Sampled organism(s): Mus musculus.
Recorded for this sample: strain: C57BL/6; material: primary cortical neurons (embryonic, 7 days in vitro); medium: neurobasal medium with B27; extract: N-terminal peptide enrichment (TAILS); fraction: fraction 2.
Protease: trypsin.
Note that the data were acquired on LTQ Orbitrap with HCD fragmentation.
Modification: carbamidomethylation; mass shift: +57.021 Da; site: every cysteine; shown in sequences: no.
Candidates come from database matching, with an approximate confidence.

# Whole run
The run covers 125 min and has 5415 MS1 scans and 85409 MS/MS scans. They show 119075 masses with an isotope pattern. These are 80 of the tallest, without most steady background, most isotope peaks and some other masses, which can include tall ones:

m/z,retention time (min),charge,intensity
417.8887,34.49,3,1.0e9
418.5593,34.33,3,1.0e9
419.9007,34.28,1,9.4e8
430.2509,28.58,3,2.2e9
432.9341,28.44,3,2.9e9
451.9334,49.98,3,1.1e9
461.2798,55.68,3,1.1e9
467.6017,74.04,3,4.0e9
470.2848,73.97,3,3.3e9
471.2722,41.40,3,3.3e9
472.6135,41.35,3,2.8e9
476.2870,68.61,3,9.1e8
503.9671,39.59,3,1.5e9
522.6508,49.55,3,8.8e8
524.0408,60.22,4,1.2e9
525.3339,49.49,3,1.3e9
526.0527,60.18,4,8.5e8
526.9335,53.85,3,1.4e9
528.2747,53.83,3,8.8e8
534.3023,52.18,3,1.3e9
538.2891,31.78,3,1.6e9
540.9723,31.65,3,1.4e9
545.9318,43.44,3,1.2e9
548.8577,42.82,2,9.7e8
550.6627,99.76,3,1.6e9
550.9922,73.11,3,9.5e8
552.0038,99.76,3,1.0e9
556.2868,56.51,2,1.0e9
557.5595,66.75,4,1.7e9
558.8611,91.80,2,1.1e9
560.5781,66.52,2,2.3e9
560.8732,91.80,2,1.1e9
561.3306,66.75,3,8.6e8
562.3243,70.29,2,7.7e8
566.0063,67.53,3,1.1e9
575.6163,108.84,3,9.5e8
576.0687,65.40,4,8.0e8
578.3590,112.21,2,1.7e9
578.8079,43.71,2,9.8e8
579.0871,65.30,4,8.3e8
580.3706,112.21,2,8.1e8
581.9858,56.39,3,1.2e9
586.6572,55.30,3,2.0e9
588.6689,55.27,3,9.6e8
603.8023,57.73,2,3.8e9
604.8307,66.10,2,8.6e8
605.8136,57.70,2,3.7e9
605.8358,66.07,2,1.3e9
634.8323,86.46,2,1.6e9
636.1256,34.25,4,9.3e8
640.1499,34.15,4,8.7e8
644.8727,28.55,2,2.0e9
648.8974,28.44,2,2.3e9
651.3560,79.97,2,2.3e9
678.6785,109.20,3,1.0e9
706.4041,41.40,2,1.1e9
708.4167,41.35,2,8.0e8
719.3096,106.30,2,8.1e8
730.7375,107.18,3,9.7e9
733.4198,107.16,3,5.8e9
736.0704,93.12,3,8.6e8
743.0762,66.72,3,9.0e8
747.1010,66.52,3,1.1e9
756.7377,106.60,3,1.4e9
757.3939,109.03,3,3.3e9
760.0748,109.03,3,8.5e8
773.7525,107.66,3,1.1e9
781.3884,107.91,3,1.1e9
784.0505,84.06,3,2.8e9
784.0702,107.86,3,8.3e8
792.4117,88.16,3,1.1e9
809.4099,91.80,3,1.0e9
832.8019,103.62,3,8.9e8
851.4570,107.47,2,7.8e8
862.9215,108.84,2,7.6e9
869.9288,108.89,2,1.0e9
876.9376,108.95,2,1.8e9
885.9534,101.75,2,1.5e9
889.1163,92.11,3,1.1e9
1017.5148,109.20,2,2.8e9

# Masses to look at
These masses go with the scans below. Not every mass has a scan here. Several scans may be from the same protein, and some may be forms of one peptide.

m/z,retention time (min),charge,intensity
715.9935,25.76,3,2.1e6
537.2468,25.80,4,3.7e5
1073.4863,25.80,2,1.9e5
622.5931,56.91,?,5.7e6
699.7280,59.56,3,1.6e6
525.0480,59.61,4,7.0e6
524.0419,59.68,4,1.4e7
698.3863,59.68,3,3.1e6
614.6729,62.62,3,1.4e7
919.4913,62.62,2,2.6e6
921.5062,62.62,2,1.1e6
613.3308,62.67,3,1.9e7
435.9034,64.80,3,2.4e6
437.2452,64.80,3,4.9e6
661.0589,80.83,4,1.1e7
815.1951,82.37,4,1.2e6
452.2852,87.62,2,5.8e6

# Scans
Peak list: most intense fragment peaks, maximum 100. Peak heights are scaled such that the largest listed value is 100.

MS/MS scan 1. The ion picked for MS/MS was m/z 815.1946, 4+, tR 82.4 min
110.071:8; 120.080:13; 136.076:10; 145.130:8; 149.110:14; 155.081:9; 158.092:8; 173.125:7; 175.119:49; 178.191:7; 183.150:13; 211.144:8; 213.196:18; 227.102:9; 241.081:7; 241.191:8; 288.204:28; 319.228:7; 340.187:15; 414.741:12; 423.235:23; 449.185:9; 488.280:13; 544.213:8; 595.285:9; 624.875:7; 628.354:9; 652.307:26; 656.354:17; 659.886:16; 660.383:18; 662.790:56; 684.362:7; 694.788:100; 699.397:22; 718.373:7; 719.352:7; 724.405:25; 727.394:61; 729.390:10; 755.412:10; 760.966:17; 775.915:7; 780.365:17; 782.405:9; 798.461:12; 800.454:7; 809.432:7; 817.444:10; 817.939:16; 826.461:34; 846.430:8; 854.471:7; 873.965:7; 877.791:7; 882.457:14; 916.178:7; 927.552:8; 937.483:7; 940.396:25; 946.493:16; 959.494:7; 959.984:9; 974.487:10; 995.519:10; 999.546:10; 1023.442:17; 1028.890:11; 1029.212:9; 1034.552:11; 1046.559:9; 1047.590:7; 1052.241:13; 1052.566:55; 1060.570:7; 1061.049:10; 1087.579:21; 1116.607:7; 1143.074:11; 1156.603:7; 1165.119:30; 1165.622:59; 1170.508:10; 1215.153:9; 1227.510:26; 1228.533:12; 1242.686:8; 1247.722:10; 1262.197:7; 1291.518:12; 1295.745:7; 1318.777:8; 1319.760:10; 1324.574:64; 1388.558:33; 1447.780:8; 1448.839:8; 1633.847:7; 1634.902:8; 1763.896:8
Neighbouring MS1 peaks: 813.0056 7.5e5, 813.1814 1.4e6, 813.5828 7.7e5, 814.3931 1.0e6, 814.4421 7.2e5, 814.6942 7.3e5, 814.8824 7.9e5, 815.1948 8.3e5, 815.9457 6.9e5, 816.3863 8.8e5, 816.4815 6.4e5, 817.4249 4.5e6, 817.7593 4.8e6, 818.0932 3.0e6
Sequences that fit:
1. (+32.06)-AASSYSAK(+32.06)VPLEVQEADEAK(+32.06)LQQTEAELR (0.90)
Identified fragments: y20++ 13C (1165.622), y1+ (175.119), y20++ (1165.119), y2+ (288.204), y12++ (724.405), y9+ (1087.579), y11++ 13C (660.383), y11++ (659.886), y14++ 13C (817.939), internal PLE (340.187), y28+++ (1052.241), y4+ (488.280), y26+++ (999.546), y8+ (974.487), imm Y (136.076), y10+ (1247.722), y17++ (995.519), y14++ (817.444), y12+ (1447.780), y1-NH3+ (158.092), y11+ (1318.777), y7+ (846.430), y14+ (1633.847), y6+ (718.373), y24+++ (916.178), internal SAK(+32.06) (319.228), b23-NH3++ (1262.197), y20-NH3++ (1156.603), y19++ (1116.607), y16-NH3++ (937.483)

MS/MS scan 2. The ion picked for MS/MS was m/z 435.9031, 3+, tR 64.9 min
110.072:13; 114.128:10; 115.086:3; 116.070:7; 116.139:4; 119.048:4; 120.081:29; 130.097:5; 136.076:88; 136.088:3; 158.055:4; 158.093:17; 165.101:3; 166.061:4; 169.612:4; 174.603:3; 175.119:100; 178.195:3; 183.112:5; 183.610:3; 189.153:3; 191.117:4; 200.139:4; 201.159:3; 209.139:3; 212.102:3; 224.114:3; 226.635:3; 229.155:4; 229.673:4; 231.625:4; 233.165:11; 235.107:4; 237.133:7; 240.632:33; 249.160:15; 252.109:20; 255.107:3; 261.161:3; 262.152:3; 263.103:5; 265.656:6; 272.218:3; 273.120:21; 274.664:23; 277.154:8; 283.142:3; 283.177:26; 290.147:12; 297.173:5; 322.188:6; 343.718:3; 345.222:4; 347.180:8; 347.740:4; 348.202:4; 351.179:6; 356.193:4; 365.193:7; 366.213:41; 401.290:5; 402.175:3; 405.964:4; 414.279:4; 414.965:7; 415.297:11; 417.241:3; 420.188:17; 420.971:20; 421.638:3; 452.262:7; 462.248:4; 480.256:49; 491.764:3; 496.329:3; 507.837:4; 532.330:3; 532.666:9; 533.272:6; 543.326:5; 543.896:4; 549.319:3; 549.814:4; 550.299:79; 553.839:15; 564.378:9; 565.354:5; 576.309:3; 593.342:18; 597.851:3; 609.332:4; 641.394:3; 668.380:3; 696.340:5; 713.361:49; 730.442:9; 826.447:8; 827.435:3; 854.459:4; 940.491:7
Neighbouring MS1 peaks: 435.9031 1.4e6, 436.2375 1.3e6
Sequences that fit:
1. (+28.03)-TVHNLYLFDR (0.90)
Identified fragments: y1+ (175.119), imm Y (136.076), y4+ (550.299), y5+ (713.361), b4+ (480.256), b3+ (366.213), b4++ (240.632), imm F (120.081), y2-NH3+ (273.120), internal HN (252.109), b5+ (593.342), y1-NH3+ (158.093), y3-NH3+ (420.188), internal LY-CO (249.160), imm H (110.072), y2+ (290.147), internal LF-CO (233.165), y6+ (826.447), internal LY (277.154), y7+ (940.491), internal HNL (365.193), a4+ (452.262), internal VH (237.133), y4-NH3+ (533.272), internal VHN (351.179), internal FD (263.103), b5++ (297.173), y5-NH3+ (696.340), b4-H2O++ (231.625), b2+ (229.155), internal FD-CO (235.107), b4-H2O+ (462.248), b3-H2O+ (348.202), a2+ (201.159), internal HN-CO (224.114), b3++ (183.610), internal LF (261.161), b3-H2O++ (174.603), b5-NH3+ (576.309), internal VH-CO (209.139)

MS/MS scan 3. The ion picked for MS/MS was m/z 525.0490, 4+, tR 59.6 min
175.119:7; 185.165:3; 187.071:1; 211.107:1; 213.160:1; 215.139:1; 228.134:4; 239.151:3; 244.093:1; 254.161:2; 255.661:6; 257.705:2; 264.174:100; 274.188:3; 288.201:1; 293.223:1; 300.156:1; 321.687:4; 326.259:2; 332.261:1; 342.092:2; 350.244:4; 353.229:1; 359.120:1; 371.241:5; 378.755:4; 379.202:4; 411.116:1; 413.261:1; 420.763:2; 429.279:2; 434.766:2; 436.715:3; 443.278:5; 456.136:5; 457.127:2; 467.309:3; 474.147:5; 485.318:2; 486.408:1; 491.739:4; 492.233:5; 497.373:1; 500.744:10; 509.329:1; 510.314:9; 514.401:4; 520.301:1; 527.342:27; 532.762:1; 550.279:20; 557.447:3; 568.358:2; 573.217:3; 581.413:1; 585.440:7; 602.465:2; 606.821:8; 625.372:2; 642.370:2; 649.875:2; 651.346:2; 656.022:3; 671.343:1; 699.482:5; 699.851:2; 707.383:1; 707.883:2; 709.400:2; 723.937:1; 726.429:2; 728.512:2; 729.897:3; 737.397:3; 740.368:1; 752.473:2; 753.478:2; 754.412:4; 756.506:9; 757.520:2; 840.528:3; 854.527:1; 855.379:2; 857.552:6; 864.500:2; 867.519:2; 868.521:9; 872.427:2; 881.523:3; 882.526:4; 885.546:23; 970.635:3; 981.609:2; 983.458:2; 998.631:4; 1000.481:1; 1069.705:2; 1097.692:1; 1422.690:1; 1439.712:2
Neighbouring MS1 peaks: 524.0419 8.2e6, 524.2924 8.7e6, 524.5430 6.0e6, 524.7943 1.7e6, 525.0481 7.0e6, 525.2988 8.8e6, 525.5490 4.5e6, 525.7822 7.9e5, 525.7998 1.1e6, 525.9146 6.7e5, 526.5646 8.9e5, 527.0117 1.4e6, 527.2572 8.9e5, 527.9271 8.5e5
Sequences that fit:
1. (+32.06)-VRILANGEIVQDDDPRVR (0.90)
Identified fragments: y4++ (264.174), y4+ (527.342), b8+ (885.546), y9++ (550.279), y8++ (500.744), b7+ (756.506), b8-NH3+ (868.521), y4-NH3+ (510.314), y10++ (606.821), b5+ (585.440), y1+ (175.119), a8+ (857.552), y4-NH3++ (255.661), y8-NH3++ (492.233), internal QDDD (474.147), b8++ (443.278), b6+ (699.482), b6++ (350.244), b7++ (378.755), b9+ (998.631), internal VQ (228.134), b4+ (514.401), y5++ (321.687), y6++ (379.202), y8-H2O++ (491.739), internal IV-CO (185.165), a9+ (970.635), a5+ (557.447), y7++ (436.715), y2+ (274.188), y17+++ (656.022), y12++ (699.851), internal PR (254.161), b8-NH3++ (434.766), a7+ (728.512), y5+ (642.370), b9-NH3+ (981.609), y8-NH3+ (983.458), y7+ (872.427), b4++ (257.705), a10+ (1069.705), internal QD (244.093), y3-NH3+ (413.261), internal IV (213.160), b10+ (1097.692), internal GE (187.071), y11++ (671.343), y4-H2O+ (509.329), b5++ (293.223), a4+ (486.408), internal GEI (300.156), internal PRV (353.229), y8+ (1000.481), y6-NH3+ (740.368), b4-NH3+ (497.373), internal QDD (359.120)

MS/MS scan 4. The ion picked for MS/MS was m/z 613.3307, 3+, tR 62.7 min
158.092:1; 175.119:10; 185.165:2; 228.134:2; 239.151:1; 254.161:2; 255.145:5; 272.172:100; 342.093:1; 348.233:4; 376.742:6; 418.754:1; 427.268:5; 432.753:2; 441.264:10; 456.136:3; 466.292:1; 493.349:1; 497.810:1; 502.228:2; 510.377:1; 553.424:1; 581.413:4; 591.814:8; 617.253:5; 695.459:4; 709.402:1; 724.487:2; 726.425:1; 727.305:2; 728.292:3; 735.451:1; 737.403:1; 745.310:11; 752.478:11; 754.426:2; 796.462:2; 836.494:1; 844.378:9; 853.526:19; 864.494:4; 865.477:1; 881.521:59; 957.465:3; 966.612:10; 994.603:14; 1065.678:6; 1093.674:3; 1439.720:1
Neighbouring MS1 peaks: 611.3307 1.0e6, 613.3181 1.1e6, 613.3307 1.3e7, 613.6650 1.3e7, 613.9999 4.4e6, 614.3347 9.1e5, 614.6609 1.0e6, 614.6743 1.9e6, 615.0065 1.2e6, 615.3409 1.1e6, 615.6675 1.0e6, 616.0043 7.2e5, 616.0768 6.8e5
Sequences that fit:
1. VR(+28.03)ILANGEIVQDDDPR (0.60)
Identified fragments: y2+ (272.172), b8+ (881.521), a8+ (853.526), b9+ (994.603), b7+ (752.478), y6+ (745.310), y1+ (175.119), a9+ (966.612), b8++ (441.264), y7+ (844.378), b7++ (376.742), a10+ (1065.678), y5+ (617.253), y2-NH3+ (255.145), b6++ (348.233), b8-NH3+ (864.494), b6+ (695.459), b5+ (581.413), b10+ (1093.674), y8+ (957.465), y6-NH3+ (728.292), a7+ (724.487), y2-H2O+ (254.161), y6-H2O+ (727.305), internal VQ (228.134), y4+ (502.228), b8-NH3++ (432.753), b4-NH3+ (493.349), b4+ (510.377), b7-NH3+ (735.451), y1-NH3+ (158.092), b9++ (497.810)

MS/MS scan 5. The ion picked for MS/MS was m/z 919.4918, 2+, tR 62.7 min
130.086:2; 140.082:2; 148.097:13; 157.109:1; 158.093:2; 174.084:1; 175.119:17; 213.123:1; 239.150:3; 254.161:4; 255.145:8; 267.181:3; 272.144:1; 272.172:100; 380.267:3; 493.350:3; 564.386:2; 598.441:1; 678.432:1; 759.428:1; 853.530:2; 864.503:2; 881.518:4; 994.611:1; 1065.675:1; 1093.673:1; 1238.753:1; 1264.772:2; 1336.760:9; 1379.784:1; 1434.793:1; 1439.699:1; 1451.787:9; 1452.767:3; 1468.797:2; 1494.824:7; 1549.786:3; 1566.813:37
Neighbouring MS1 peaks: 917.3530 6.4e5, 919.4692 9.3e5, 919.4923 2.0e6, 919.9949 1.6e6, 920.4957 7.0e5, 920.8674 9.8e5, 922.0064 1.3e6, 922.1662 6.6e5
Sequences that fit:
1. (+28.03)-VRILANGEIVQDDDPR (0.40)
Identified fragments: y2+ (272.172), b14+ (1566.813), y1+ (175.119), b13+ (1451.787), b12+ (1336.760), y2-NH3+ (255.145), b8+ (881.518), y2-H2O+ (254.161), b4-NH3+ (493.350), b2-NH3+ (267.181), b3-NH3+ (380.267), b14-NH3+ (1549.786), b5-NH3+ (564.386), y1-NH3+ (158.093), a8+ (853.530), a10+ (1065.675), b10+ (1093.673), b6-NH3+ (678.432), b9+ (994.611), y1-H2O+ (157.109)

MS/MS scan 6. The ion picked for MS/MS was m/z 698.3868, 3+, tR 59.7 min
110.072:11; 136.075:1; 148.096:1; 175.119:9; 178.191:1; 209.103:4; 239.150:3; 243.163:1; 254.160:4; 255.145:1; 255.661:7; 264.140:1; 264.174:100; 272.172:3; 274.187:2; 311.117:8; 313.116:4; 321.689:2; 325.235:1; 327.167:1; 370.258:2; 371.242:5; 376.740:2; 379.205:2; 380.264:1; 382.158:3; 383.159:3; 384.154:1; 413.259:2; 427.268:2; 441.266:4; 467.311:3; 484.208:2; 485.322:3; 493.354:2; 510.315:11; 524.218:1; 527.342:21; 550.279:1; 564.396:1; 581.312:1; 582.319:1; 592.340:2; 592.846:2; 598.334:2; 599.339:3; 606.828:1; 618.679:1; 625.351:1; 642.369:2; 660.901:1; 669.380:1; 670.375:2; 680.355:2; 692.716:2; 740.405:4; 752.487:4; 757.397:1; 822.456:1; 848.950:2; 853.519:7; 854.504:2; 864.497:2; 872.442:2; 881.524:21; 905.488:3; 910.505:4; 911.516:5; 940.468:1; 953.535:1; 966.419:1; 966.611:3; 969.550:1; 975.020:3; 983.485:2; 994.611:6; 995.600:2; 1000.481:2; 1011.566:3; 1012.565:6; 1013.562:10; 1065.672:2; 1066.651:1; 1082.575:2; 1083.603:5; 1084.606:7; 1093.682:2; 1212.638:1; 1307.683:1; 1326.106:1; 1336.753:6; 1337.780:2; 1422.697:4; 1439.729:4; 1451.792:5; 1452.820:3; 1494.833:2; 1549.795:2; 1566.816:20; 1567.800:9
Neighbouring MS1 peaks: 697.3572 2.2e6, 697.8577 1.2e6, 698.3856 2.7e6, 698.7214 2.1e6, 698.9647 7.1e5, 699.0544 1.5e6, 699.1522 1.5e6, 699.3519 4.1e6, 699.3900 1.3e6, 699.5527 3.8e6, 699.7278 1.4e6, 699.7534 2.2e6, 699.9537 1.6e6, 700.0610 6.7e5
Relative to scan 3, this peptide measures about 4.03 Da lighter. Shared peaks include that scan's y4+, y4++, y5+, y5++, y6++, y8+, y9++ and y10++. Shifted by that mass, divided by the ion's charge: that scan's b7+ to 752.487, b7++ to 376.740, b8+ to 881.524, b8++ to 441.266, b9+ to 994.611.
Sequences that fit:
1. (+28.03)-VRILANGEIVQDDDPRVR (0.90)
Identified fragments: y4++ (264.174), y4+ (527.342), b8+ (881.524), b14+ (1566.816), y4-NH3+ (510.315), y1+ (175.119), y4-NH3++ (255.661), b9+ (994.611), b12+ (1336.753), b13+ (1451.792), internal PR (254.160), b16++ (910.505), b7+ (752.487), b8++ (441.266), a9+ (966.611), y16++ (905.488), y17-NH3++ (975.020), b10+ (1093.682), b8-NH3+ (864.497), y2+ (274.187), y15++ (848.950), y5+ (642.369), y3-NH3+ (413.259), y6++ (379.205), b7++ (376.740), y5++ (321.689), precursor-NH3+++ (692.716), y8+ (1000.481), b14-NH3+ (1549.795), b4-NH3+ (493.354), y5-NH3+ (625.351), y6+ (757.397), y10++ (606.828), y10+ (1212.638), y9++ (550.279), b3-NH3+ (380.264), b5-NH3+ (564.396)

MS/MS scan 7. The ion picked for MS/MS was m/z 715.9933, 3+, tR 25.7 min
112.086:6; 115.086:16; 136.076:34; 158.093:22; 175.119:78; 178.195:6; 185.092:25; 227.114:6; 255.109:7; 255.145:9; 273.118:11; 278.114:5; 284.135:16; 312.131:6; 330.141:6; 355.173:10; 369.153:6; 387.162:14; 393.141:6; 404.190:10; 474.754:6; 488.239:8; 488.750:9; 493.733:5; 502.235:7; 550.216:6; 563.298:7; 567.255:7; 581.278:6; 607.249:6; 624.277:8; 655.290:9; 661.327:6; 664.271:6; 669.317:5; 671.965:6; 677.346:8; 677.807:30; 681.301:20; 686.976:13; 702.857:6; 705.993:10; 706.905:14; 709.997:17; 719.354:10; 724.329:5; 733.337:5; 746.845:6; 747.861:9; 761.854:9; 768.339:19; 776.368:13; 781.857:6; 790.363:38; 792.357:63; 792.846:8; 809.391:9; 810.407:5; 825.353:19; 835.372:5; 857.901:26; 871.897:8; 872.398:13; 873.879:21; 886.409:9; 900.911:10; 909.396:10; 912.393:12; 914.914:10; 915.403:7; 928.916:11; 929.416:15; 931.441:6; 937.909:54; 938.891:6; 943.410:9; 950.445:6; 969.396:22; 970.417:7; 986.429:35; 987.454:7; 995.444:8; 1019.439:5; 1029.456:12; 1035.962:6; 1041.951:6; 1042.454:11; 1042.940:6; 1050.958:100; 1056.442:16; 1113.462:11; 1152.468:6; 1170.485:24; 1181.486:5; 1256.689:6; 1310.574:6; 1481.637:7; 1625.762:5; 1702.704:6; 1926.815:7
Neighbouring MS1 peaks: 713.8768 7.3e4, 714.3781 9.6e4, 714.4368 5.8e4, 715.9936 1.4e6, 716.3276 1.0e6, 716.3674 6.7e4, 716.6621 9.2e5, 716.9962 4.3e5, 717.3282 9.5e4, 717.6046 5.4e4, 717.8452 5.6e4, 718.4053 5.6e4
Sequences that fit:
1. SR(+28.03)GAYGGDR(+28.03)GGSGSGSGGYGGDR (0.90)
Identified fragments: y1+ (175.119), b8+ (792.357), y21++ (937.909), b18++ (790.363), b22++ (986.429), imm Y (136.076), y15++ (677.807), y14+ (1170.485), y1-NH3+ (158.093), y11+ (969.396), y19++ (873.879), y7+ (681.301), y9+ (825.353), y8+ (768.339), precursor-H2O+++ (709.997), y12+ (1056.442), y5++ (284.135), b21++ 13C (929.416), y4-NH3+ (387.162), b19++ 13C (872.398), y10+ (912.393), b21++ (928.916), y13+ (1113.462), y2-NH3+ (273.118), y4+ (404.190), y20++ (909.396), b2-NH3+ (255.145), b17++ (761.854), b9++ (488.750), b19++ (871.897), y6+ (624.277), b7+ (677.346), b5+ (563.298), y5+ (567.255), y5-NH3+ (550.216), y14-H2O+ (1152.468), imm R-NH3 (112.086), internal YGGD (393.141), y3-NH3+ (330.141), y6-NH3+ (607.249), y7-NH3+ (664.271), b18-NH3++ (781.857), b14++ (661.327), internal YGG (278.114), b16++ (733.337), b16-H2O++ (724.329)

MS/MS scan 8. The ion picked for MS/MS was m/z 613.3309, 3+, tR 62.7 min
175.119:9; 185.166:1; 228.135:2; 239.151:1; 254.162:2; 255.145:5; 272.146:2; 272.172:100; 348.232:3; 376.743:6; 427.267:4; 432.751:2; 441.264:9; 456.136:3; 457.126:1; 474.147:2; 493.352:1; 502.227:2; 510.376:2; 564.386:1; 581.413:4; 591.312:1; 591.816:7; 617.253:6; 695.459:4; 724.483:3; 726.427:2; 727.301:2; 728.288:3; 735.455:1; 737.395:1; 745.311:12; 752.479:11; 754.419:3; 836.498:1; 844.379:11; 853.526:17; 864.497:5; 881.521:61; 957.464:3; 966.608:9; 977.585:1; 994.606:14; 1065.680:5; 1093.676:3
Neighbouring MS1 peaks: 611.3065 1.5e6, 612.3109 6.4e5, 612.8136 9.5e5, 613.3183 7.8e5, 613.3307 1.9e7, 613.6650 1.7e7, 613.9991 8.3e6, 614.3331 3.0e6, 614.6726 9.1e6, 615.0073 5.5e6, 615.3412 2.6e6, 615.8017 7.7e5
Relative to scan 6, the neutral mass is about 255.17 Da lighter. The peaks in common include scan 6's b7+, b7++, b8+, b8++, b9+, b10+ and y1+. Shifted by that mass: that scan's y4+ to 272.172 (y2+ here), y6+ to 502.227 (y4+ here), y8+ to 745.311 (y6+ here), y10+ to 957.464 (y8+ here).
Sequences that fit:
1. (+28.03)-VRILANGEIVQDDDPR (0.90)
Identified fragments: y2+ (272.172), b8+ (881.521), a8+ (853.526), b9+ (994.606), y6+ (745.311), b7+ (752.479), y7+ (844.379), a9+ (966.608), b8++ (441.264), y1+ (175.119), y5+ (617.253), b7++ (376.743), a10+ (1065.680), y2-NH3+ (255.145), b8-NH3+ (864.497), b6+ (695.459), b5+ (581.413), b6++ (348.232), b10+ (1093.676), a7+ (724.483), y6-NH3+ (728.288), y8+ (957.464), b8-NH3++ (432.751), y4+ (502.227), y2-H2O+ (254.162), y6-H2O+ (727.301), internal VQ (228.135), b4+ (510.376), internal QDDD (474.147), b4-NH3+ (493.352), b9-NH3+ (977.585), b5-NH3+ (564.386), b7-NH3+ (735.455)

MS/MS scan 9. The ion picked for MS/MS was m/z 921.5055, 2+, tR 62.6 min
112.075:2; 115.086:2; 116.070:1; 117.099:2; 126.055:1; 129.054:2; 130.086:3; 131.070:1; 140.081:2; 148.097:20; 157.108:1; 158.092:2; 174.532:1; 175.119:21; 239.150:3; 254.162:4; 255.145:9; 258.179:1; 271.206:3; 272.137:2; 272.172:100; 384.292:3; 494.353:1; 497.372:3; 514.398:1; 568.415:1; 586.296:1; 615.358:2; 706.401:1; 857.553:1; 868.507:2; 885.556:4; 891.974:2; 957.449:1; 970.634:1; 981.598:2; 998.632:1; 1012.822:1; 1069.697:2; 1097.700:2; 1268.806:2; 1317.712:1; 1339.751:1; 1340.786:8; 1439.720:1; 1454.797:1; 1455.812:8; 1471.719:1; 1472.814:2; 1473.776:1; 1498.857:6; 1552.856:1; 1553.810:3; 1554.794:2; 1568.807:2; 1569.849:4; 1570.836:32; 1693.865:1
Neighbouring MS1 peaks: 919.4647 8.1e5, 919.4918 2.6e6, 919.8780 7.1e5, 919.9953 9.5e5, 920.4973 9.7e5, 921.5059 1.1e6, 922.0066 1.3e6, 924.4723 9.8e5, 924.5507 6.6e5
Compared with scan 3, this peptide measures about 255.17 Da lighter. Shared peaks include scan 3's b4+, b9+, b10+ and y1+. Moved by the same mass: that scan's y4+ to 272.172 (y2+ here).
Sequences that fit:
1. (+32.06)-VRILANGEIVQDDDPR (0.90)
Identified fragments: y2+ (272.172), b14+ (1570.836), y1+ (175.119), y2-NH3+ (255.145), b13+ (1455.812), b12+ (1340.786), y2-H2O+ (254.162), b4-NH3+ (497.372), b14-NH3+ (1553.810), b3-NH3+ (384.292), b2-NH3+ (271.206), y1-NH3+ (158.092), a10+ (1069.697), b9-NH3+ (981.598), b10+ (1097.700), b9+ (998.632), b5-NH3+ (568.415), y1-H2O+ (157.108), y15-NH3+ (1693.865), a9+ (970.634), b4+ (514.398)

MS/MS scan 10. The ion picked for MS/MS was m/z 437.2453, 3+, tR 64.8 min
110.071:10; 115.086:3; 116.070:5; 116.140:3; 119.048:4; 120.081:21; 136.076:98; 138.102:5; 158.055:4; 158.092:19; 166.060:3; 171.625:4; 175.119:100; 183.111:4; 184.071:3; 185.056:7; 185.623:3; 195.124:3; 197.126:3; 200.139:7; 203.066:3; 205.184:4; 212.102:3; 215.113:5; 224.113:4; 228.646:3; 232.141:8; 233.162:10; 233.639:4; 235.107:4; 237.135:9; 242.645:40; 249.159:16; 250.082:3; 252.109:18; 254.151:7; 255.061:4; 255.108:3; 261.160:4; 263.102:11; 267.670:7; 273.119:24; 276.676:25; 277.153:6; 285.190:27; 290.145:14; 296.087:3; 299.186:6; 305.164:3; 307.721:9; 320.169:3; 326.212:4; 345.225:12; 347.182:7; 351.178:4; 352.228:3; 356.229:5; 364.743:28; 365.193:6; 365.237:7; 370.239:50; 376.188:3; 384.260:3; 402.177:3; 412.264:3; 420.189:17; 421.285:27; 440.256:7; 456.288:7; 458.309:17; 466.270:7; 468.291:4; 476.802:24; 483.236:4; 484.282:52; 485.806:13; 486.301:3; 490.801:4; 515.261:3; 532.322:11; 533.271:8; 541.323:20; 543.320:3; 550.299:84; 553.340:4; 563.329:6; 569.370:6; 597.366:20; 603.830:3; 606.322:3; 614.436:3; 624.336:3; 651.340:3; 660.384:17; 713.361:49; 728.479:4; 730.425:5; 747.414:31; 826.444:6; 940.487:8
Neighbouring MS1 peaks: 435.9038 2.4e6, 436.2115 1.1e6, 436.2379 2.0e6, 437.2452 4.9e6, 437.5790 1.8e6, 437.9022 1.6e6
Compared with scan 2, the neutral mass is about 4.03 Da heavier. The peaks in common include scan 2's y1+, y2+, y4+, y5+, y6+ and y7+. Moved by the same mass, divided by the ion's charge: that scan's b3+ to 370.239, b3++ to 185.623, b4+ to 484.282, b4++ to 242.645, b5+ to 597.366.
Sequences that fit:
1. (+32.06)-TVHNLYLFDR (0.90)
Identified fragments: y1+ (175.119), imm Y (136.076), y4+ (550.299), b4+ (484.282), b3+ (370.239), y5+ (713.361), b4++ (242.645), y2-NH3+ (273.119), imm F (120.081), b5+ (597.366), y1-NH3+ (158.092), internal HN (252.109), y3-NH3+ (420.189), internal LY-CO (249.159), y2+ (290.145), internal FD (263.102), imm H (110.071), internal VH (237.135), y7+ (940.487), y4-NH3+ (533.271), a4+ (456.288), b4-H2O+ (466.270), internal HNL (365.193), b5++ (299.186), a5+ (569.370), y6+ (826.444), internal LY (277.153), b4-H2O++ (233.639), a2+ (205.184), internal VHN (351.178), internal HN-CO (224.113), internal FD-CO (235.107), internal LF (261.160), b3++ (185.623), b3-H2O+ (352.228), internal LFD (376.188)

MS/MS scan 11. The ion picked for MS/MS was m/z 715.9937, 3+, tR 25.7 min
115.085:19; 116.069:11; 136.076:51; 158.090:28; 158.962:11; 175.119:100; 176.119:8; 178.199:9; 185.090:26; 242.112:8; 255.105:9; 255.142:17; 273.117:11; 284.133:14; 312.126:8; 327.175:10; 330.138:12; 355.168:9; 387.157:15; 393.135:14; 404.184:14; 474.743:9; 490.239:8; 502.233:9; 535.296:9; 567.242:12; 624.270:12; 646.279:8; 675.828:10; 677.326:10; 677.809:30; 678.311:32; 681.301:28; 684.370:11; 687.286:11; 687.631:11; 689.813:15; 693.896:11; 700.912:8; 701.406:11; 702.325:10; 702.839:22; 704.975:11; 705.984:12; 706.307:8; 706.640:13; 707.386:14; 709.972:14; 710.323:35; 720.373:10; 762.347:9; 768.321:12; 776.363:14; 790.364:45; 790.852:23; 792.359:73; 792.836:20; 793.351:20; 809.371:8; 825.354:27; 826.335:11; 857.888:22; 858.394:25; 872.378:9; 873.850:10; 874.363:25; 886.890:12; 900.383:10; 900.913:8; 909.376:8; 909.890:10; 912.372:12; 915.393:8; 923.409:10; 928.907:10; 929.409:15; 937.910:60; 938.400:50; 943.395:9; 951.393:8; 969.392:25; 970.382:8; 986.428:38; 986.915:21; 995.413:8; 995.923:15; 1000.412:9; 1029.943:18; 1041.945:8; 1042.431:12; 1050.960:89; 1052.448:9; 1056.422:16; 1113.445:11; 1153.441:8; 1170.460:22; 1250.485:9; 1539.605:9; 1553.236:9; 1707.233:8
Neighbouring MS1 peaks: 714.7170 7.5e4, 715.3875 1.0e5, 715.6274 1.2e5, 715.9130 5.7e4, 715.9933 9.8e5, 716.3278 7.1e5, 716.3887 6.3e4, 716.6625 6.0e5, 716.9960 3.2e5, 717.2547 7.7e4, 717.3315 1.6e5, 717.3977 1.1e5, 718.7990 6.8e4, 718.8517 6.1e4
The same precursor as scan 7 and at about the same time. The peaks in common include that scan's y10+, y11+, y12+, y13+, y14+, y15++, y20++ and y21++.
Sequences that fit:
1. SR(+28.03)GAYGGDR(+28.03)GGSGSGSGGYGGDR (0.85)
Identified fragments: y1+ (175.119), b8+ (792.359), y21++ (937.910), imm Y (136.076), b18++ (790.364), b22++ (986.428), precursor-NH3+++ (710.323), y15++ 13C (678.311), y15++ (677.809), y1-NH3+ (158.090), y7+ (681.301), y9+ (825.354), y11+ (969.392), y14+ (1170.460), y22++ (1029.943), b2-NH3+ (255.142), y12+ (1056.422), b15++ (689.813), y4-NH3+ (387.157), y21-NH3++ (929.409), y4+ (404.184), y5++ (284.133), precursor-H2O+++ (709.972), internal YGGD (393.135), y6+ (624.270), y8+ (768.321), y3-NH3+ (330.138), y5+ (567.242), y10+ (912.372), y2-NH3+ (273.117), y13+ (1113.445), b7+ (677.326), y20-H2O++ (900.383), b21++ (928.907), y11-H2O+ (951.393), y14-NH3+ (1153.441), y20++ (909.376)

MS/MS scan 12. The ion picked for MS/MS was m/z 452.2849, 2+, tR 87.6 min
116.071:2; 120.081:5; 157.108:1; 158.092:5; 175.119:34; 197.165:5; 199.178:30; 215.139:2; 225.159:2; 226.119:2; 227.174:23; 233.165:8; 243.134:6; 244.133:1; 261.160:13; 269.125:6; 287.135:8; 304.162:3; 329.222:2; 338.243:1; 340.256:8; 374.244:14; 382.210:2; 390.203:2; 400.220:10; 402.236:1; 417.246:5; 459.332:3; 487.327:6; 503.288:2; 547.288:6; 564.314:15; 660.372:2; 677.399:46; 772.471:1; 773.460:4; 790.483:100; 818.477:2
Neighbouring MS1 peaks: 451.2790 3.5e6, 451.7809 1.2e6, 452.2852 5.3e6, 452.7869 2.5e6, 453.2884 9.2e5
Sequences that fit:
1. LFILLER (0.99)
Identified fragments: y6+ (790.483), y1+ (175.119), internal IL (227.174), b3+ (374.244), b2+ (261.160), y3-NH3+ (400.220), a2+ (233.165), y2-NH3+ (287.135), internal LE (243.134), b4+ (487.327), imm F (120.081), y3+ (417.246), y1-NH3+ (158.092), y6-NH3+ (773.460), a4+ (459.332), y2+ (304.162), internal LE-CO (215.139), y6-H2O+ (772.471), y1-H2O+ (157.108)

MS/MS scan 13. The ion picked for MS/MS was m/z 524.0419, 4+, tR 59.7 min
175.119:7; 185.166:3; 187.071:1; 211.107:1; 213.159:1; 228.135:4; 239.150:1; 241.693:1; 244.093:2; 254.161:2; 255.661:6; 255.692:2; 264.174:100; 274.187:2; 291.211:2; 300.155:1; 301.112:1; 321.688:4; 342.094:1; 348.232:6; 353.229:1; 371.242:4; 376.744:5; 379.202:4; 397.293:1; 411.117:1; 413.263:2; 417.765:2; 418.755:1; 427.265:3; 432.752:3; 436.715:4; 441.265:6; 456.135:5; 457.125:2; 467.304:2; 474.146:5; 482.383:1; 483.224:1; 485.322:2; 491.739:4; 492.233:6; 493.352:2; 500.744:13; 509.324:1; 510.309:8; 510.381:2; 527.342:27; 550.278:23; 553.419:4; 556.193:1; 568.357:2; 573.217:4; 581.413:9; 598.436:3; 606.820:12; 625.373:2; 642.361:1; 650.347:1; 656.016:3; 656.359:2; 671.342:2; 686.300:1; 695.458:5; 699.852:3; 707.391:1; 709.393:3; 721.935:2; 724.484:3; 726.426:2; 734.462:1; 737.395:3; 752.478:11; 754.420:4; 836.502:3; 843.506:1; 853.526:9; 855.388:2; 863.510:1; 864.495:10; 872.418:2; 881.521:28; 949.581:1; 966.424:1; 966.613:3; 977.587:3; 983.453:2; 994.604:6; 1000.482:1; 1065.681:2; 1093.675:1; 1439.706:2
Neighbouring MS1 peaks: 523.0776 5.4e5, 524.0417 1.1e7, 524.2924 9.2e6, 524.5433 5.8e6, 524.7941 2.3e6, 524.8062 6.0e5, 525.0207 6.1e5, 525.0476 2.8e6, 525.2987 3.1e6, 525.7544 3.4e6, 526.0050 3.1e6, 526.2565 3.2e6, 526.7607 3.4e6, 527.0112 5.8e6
Same neutral mass as scan 6, in a different charge state and at about the same time. The peaks in common include scan 6's y2+, y4+, y4++, y5++, y6++, y8+, y9++ and y10++.
Sequences that fit:
1. (+28.03)-VRILANGEIVQDDDPRVR (0.90)
Identified fragments: y4++ (264.174), b8+ (881.521), y4+ (527.342), y9++ (550.278), y8++ (500.744), y10++ (606.820), b7+ (752.478), b8-NH3+ (864.495), a8+ (853.526), b5+ (581.413), y1+ (175.119), y8-NH3++ (492.233), b9+ (994.604), b8++ (441.265), y4-NH3++ (255.661), b6++ (348.232), b6+ (695.458), internal QDDD (474.146), b7++ (376.744), y6++ (379.202), y5++ (321.688), y8-H2O++ (491.739), y7++ (436.715), internal VQ (228.135), a5+ (553.419), internal IV-CO (185.166), a7+ (724.484), y12++ (699.852), b8-NH3++ (432.752), b9-NH3+ (977.587), y17+++ (656.016), a9+ (966.613), internal PR (254.161), b4+ (510.381), y8-NH3+ (983.453), y7-NH3+ (855.388), b5++ (291.211), y7+ (872.418), y2+ (274.187), y11++ (671.342), b4-NH3+ (493.352), a10+ (1065.681), b4++ (255.692), internal QD (244.093), y3-NH3+ (413.263), internal IV (213.159), internal PRV (353.229), b10+ (1093.675), y8+ (1000.482), internal GE (187.071), b7-H2O+ (734.462), a4+ (482.383), internal NGE (301.112), b3+ (397.293), internal GEI (300.155), b8-H2O+ (863.510)

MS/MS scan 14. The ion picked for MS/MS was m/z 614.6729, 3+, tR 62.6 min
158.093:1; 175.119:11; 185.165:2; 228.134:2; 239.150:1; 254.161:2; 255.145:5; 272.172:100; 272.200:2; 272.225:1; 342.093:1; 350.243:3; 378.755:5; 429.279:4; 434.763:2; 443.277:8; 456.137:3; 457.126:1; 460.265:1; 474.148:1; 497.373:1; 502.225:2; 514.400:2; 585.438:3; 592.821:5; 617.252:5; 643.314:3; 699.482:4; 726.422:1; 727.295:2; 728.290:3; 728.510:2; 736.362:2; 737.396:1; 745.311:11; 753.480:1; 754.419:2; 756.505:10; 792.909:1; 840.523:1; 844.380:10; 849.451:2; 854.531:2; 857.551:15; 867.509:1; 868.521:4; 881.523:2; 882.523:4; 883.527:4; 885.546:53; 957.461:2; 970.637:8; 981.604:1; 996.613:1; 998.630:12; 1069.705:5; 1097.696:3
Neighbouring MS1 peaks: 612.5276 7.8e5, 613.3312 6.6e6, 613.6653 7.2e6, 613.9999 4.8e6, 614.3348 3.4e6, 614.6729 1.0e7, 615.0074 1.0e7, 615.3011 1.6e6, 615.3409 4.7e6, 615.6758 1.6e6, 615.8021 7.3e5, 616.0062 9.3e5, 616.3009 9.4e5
Same neutral mass as scan 9, at another charge and at about the same time. Recurring here: scan 9's b4+, b9+, b10+, y1+ and y2+.
Sequences that fit:
1. (+32.06)-VRILANGEIVQDDDPR (0.90)
Identified fragments: y2+ (272.172), b8+ (885.546), a8+ (857.551), b9+ (998.630), y1+ (175.119), y6+ (745.311), y7+ (844.380), b7+ (756.505), a9+ (970.637), b8++ (443.277), y5+ (617.252), a10+ (1069.705), y2-NH3+ (255.145), b7++ (378.755), b8-NH3+ (868.521), b6+ (699.482), b6++ (350.243), b10+ (1097.696), b5+ (585.438), y6-NH3+ (728.290), y8+ (957.461), a7+ (728.510), b8-NH3++ (434.763), internal VQ (228.134), y2-H2O+ (254.161), b4+ (514.400), y4+ (502.225), y6-H2O+ (727.295), y1-NH3+ (158.093), internal QDDD (474.148), b4-NH3+ (497.373), b9-NH3+ (981.604)

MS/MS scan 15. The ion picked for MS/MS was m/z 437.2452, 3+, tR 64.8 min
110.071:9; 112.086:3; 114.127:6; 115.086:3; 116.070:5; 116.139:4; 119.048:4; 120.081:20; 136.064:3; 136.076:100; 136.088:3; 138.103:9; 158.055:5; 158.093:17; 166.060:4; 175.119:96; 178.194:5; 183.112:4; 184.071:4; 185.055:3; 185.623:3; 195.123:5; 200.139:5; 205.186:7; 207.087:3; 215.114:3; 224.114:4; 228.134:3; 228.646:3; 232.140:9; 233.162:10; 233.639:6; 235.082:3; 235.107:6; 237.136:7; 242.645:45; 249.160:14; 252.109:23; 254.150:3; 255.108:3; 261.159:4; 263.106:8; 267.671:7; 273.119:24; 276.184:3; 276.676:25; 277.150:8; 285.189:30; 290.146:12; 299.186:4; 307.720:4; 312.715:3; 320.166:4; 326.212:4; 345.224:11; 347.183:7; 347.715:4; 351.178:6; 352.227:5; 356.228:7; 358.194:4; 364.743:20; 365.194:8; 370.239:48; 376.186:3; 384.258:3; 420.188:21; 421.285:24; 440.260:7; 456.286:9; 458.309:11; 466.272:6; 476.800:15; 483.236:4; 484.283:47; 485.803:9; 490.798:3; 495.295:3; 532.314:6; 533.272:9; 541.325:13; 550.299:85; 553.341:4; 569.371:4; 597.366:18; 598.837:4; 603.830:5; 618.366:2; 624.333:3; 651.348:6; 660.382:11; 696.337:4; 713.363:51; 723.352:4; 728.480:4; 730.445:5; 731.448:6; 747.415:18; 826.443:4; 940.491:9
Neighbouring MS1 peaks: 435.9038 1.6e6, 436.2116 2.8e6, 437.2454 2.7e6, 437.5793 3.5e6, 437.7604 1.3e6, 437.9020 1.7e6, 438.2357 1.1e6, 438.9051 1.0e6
Same precursor as scan 10 and at about the same time. The peaks in common include scan 10's b5+, b5++, y1+, y2+, y4+, y5+, y6+ and y7+.
Sequences that fit:
1. (+32.06)-TVHNLYLFDR (0.90)
Identified fragments: imm Y (136.076), y1+ (175.119), y4+ (550.299), y5+ (713.363), b3+ (370.239), b4+ (484.283), b4++ (242.645), y2-NH3+ (273.119), internal HN (252.109), y3-NH3+ (420.188), imm F (120.081), b5+ (597.366), y1-NH3+ (158.093), y2+ (290.146), imm H (110.071), y4-NH3+ (533.272), a4+ (456.286), y7+ (940.491), internal HNL (365.194), internal VH (237.136), a2+ (205.186), b4-H2O++ (233.639), internal VHN (351.178), b4-H2O+ (466.272), b3-H2O+ (352.227), internal NL-CO (200.139), y6+ (826.443), y5-NH3+ (696.337), internal HN-CO (224.114), b5++ (299.186), internal LF (261.159), a5+ (569.371), internal NL (228.134), internal LFD (376.186), imm R-NH3 (112.086), b3++ (185.623)

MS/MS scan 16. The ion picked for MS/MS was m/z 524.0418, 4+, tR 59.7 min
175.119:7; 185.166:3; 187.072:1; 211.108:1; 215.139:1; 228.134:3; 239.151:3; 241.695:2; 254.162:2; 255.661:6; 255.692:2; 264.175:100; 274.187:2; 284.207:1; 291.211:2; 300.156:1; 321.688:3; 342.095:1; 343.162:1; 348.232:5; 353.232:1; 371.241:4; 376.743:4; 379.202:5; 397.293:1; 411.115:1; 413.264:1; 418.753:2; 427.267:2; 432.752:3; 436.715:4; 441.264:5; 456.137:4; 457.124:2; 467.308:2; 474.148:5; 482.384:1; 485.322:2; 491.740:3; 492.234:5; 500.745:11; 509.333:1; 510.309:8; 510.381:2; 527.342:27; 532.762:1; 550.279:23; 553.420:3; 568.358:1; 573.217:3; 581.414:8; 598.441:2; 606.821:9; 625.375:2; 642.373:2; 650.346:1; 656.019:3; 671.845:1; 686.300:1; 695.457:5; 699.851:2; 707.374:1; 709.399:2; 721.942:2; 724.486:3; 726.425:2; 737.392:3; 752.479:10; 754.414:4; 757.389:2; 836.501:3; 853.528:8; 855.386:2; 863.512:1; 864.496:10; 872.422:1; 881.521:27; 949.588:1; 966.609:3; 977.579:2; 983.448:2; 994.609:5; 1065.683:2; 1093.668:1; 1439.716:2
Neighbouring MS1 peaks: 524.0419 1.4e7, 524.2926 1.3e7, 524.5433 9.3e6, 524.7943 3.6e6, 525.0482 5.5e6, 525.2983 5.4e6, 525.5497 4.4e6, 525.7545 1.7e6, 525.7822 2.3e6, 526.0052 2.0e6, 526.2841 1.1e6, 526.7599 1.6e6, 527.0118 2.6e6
Same precursor as scan 13 and at about the same time. Shared peaks include scan 13's y6++, y7+, y7++, y8++, y9++, y10++, y12++ and y17+++.
Sequences that fit:
1. (+28.03)-VRILANGEIVQDDDPRVR (0.90)
Identified fragments: y4++ (264.175), y4+ (527.342), b8+ (881.521), y9++ (550.279), y8++ (500.745), b7+ (752.479), b8-NH3+ (864.496), y10++ (606.821), a8+ (853.528), b5+ (581.414), y1+ (175.119), y4-NH3++ (255.661), b8++ (441.264), b6++ (348.232), b6+ (695.457), y8-NH3++ (492.234), b9+ (994.609), y6++ (379.202), internal QDDD (474.148), y7++ (436.715), b7++ (376.743), a7+ (724.486), y8-H2O++ (491.740), internal VQ (228.134), b8-NH3++ (432.752), y5++ (321.688), a9+ (966.609), y17+++ (656.019), a5+ (553.420), y2+ (274.187), b4+ (510.381), b9-NH3+ (977.579), internal PR (254.162), y5+ (642.373), y8-NH3+ (983.448), b4++ (255.692), y12++ (699.851), a10+ (1065.683), b5++ (291.211), y6+ (757.389), internal GE (187.072), y7+ (872.422), b10+ (1093.668), y4-H2O+ (509.333), y3-NH3+ (413.264), internal PRV (353.232), internal GEI (300.156), b2+ (284.207), internal VQD (343.162), a4+ (482.384), b8-H2O+ (863.512), b3+ (397.293)

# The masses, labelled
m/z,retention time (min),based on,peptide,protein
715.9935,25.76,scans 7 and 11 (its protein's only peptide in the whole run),SR(+28.03)GAYGGDR(+28.03)GGSGSGSGGYGGDR,Taf15 (rests on one peptide)
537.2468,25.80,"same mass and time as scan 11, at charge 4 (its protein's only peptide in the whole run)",SR(+28.03)GAYGGDR(+28.03)GGSGSGSGGYGGDR,Taf15 (rests on one peptide)
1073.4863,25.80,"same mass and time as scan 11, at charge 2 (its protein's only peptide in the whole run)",SR(+28.03)GAYGGDR(+28.03)GGSGSGSGGYGGDR,Taf15 (rests on one peptide)
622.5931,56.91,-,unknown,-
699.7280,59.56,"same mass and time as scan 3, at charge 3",(+32.06)-VRILANGEIVQDDDPRVR,Fam241b
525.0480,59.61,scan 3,(+32.06)-VRILANGEIVQDDDPRVR,Fam241b
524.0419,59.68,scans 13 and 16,(+28.03)-VRILANGEIVQDDDPRVR,Fam241b
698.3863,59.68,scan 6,(+28.03)-VRILANGEIVQDDDPRVR,Fam241b
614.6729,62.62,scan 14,(+32.06)-VRILANGEIVQDDDPR,Fam241b
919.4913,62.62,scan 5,(+28.03)-VRILANGEIVQDDDPR (only a guess),"Fam241b, if the peptide is right"
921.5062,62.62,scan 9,(+32.06)-VRILANGEIVQDDDPR,Fam241b
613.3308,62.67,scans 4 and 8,(+28.03)-VRILANGEIVQDDDPR,Fam241b
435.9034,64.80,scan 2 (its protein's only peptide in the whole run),(+28.03)-TVHNLYLFDR,Trappc1 (rests on one peptide)
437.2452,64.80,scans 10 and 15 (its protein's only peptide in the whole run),(+32.06)-TVHNLYLFDR,Trappc1 (rests on one peptide)
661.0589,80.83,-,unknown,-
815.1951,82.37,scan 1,(+32.06)-AASSYSAK(+32.06)VPLEVQEADEAK(+32.06)LQQTEAELR,Vars1
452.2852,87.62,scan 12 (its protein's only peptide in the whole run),LFILLER,Rspo1 (rests on one peptide)

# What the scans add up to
- Scans 3, 6, 8, 9, 13, 14 and 16: 2 peptides of Protein FAM241B (Fam241b, Q9D882). These scans cover residues 2-19 of its 120 residues. Scans 4 and 5 may belong here too.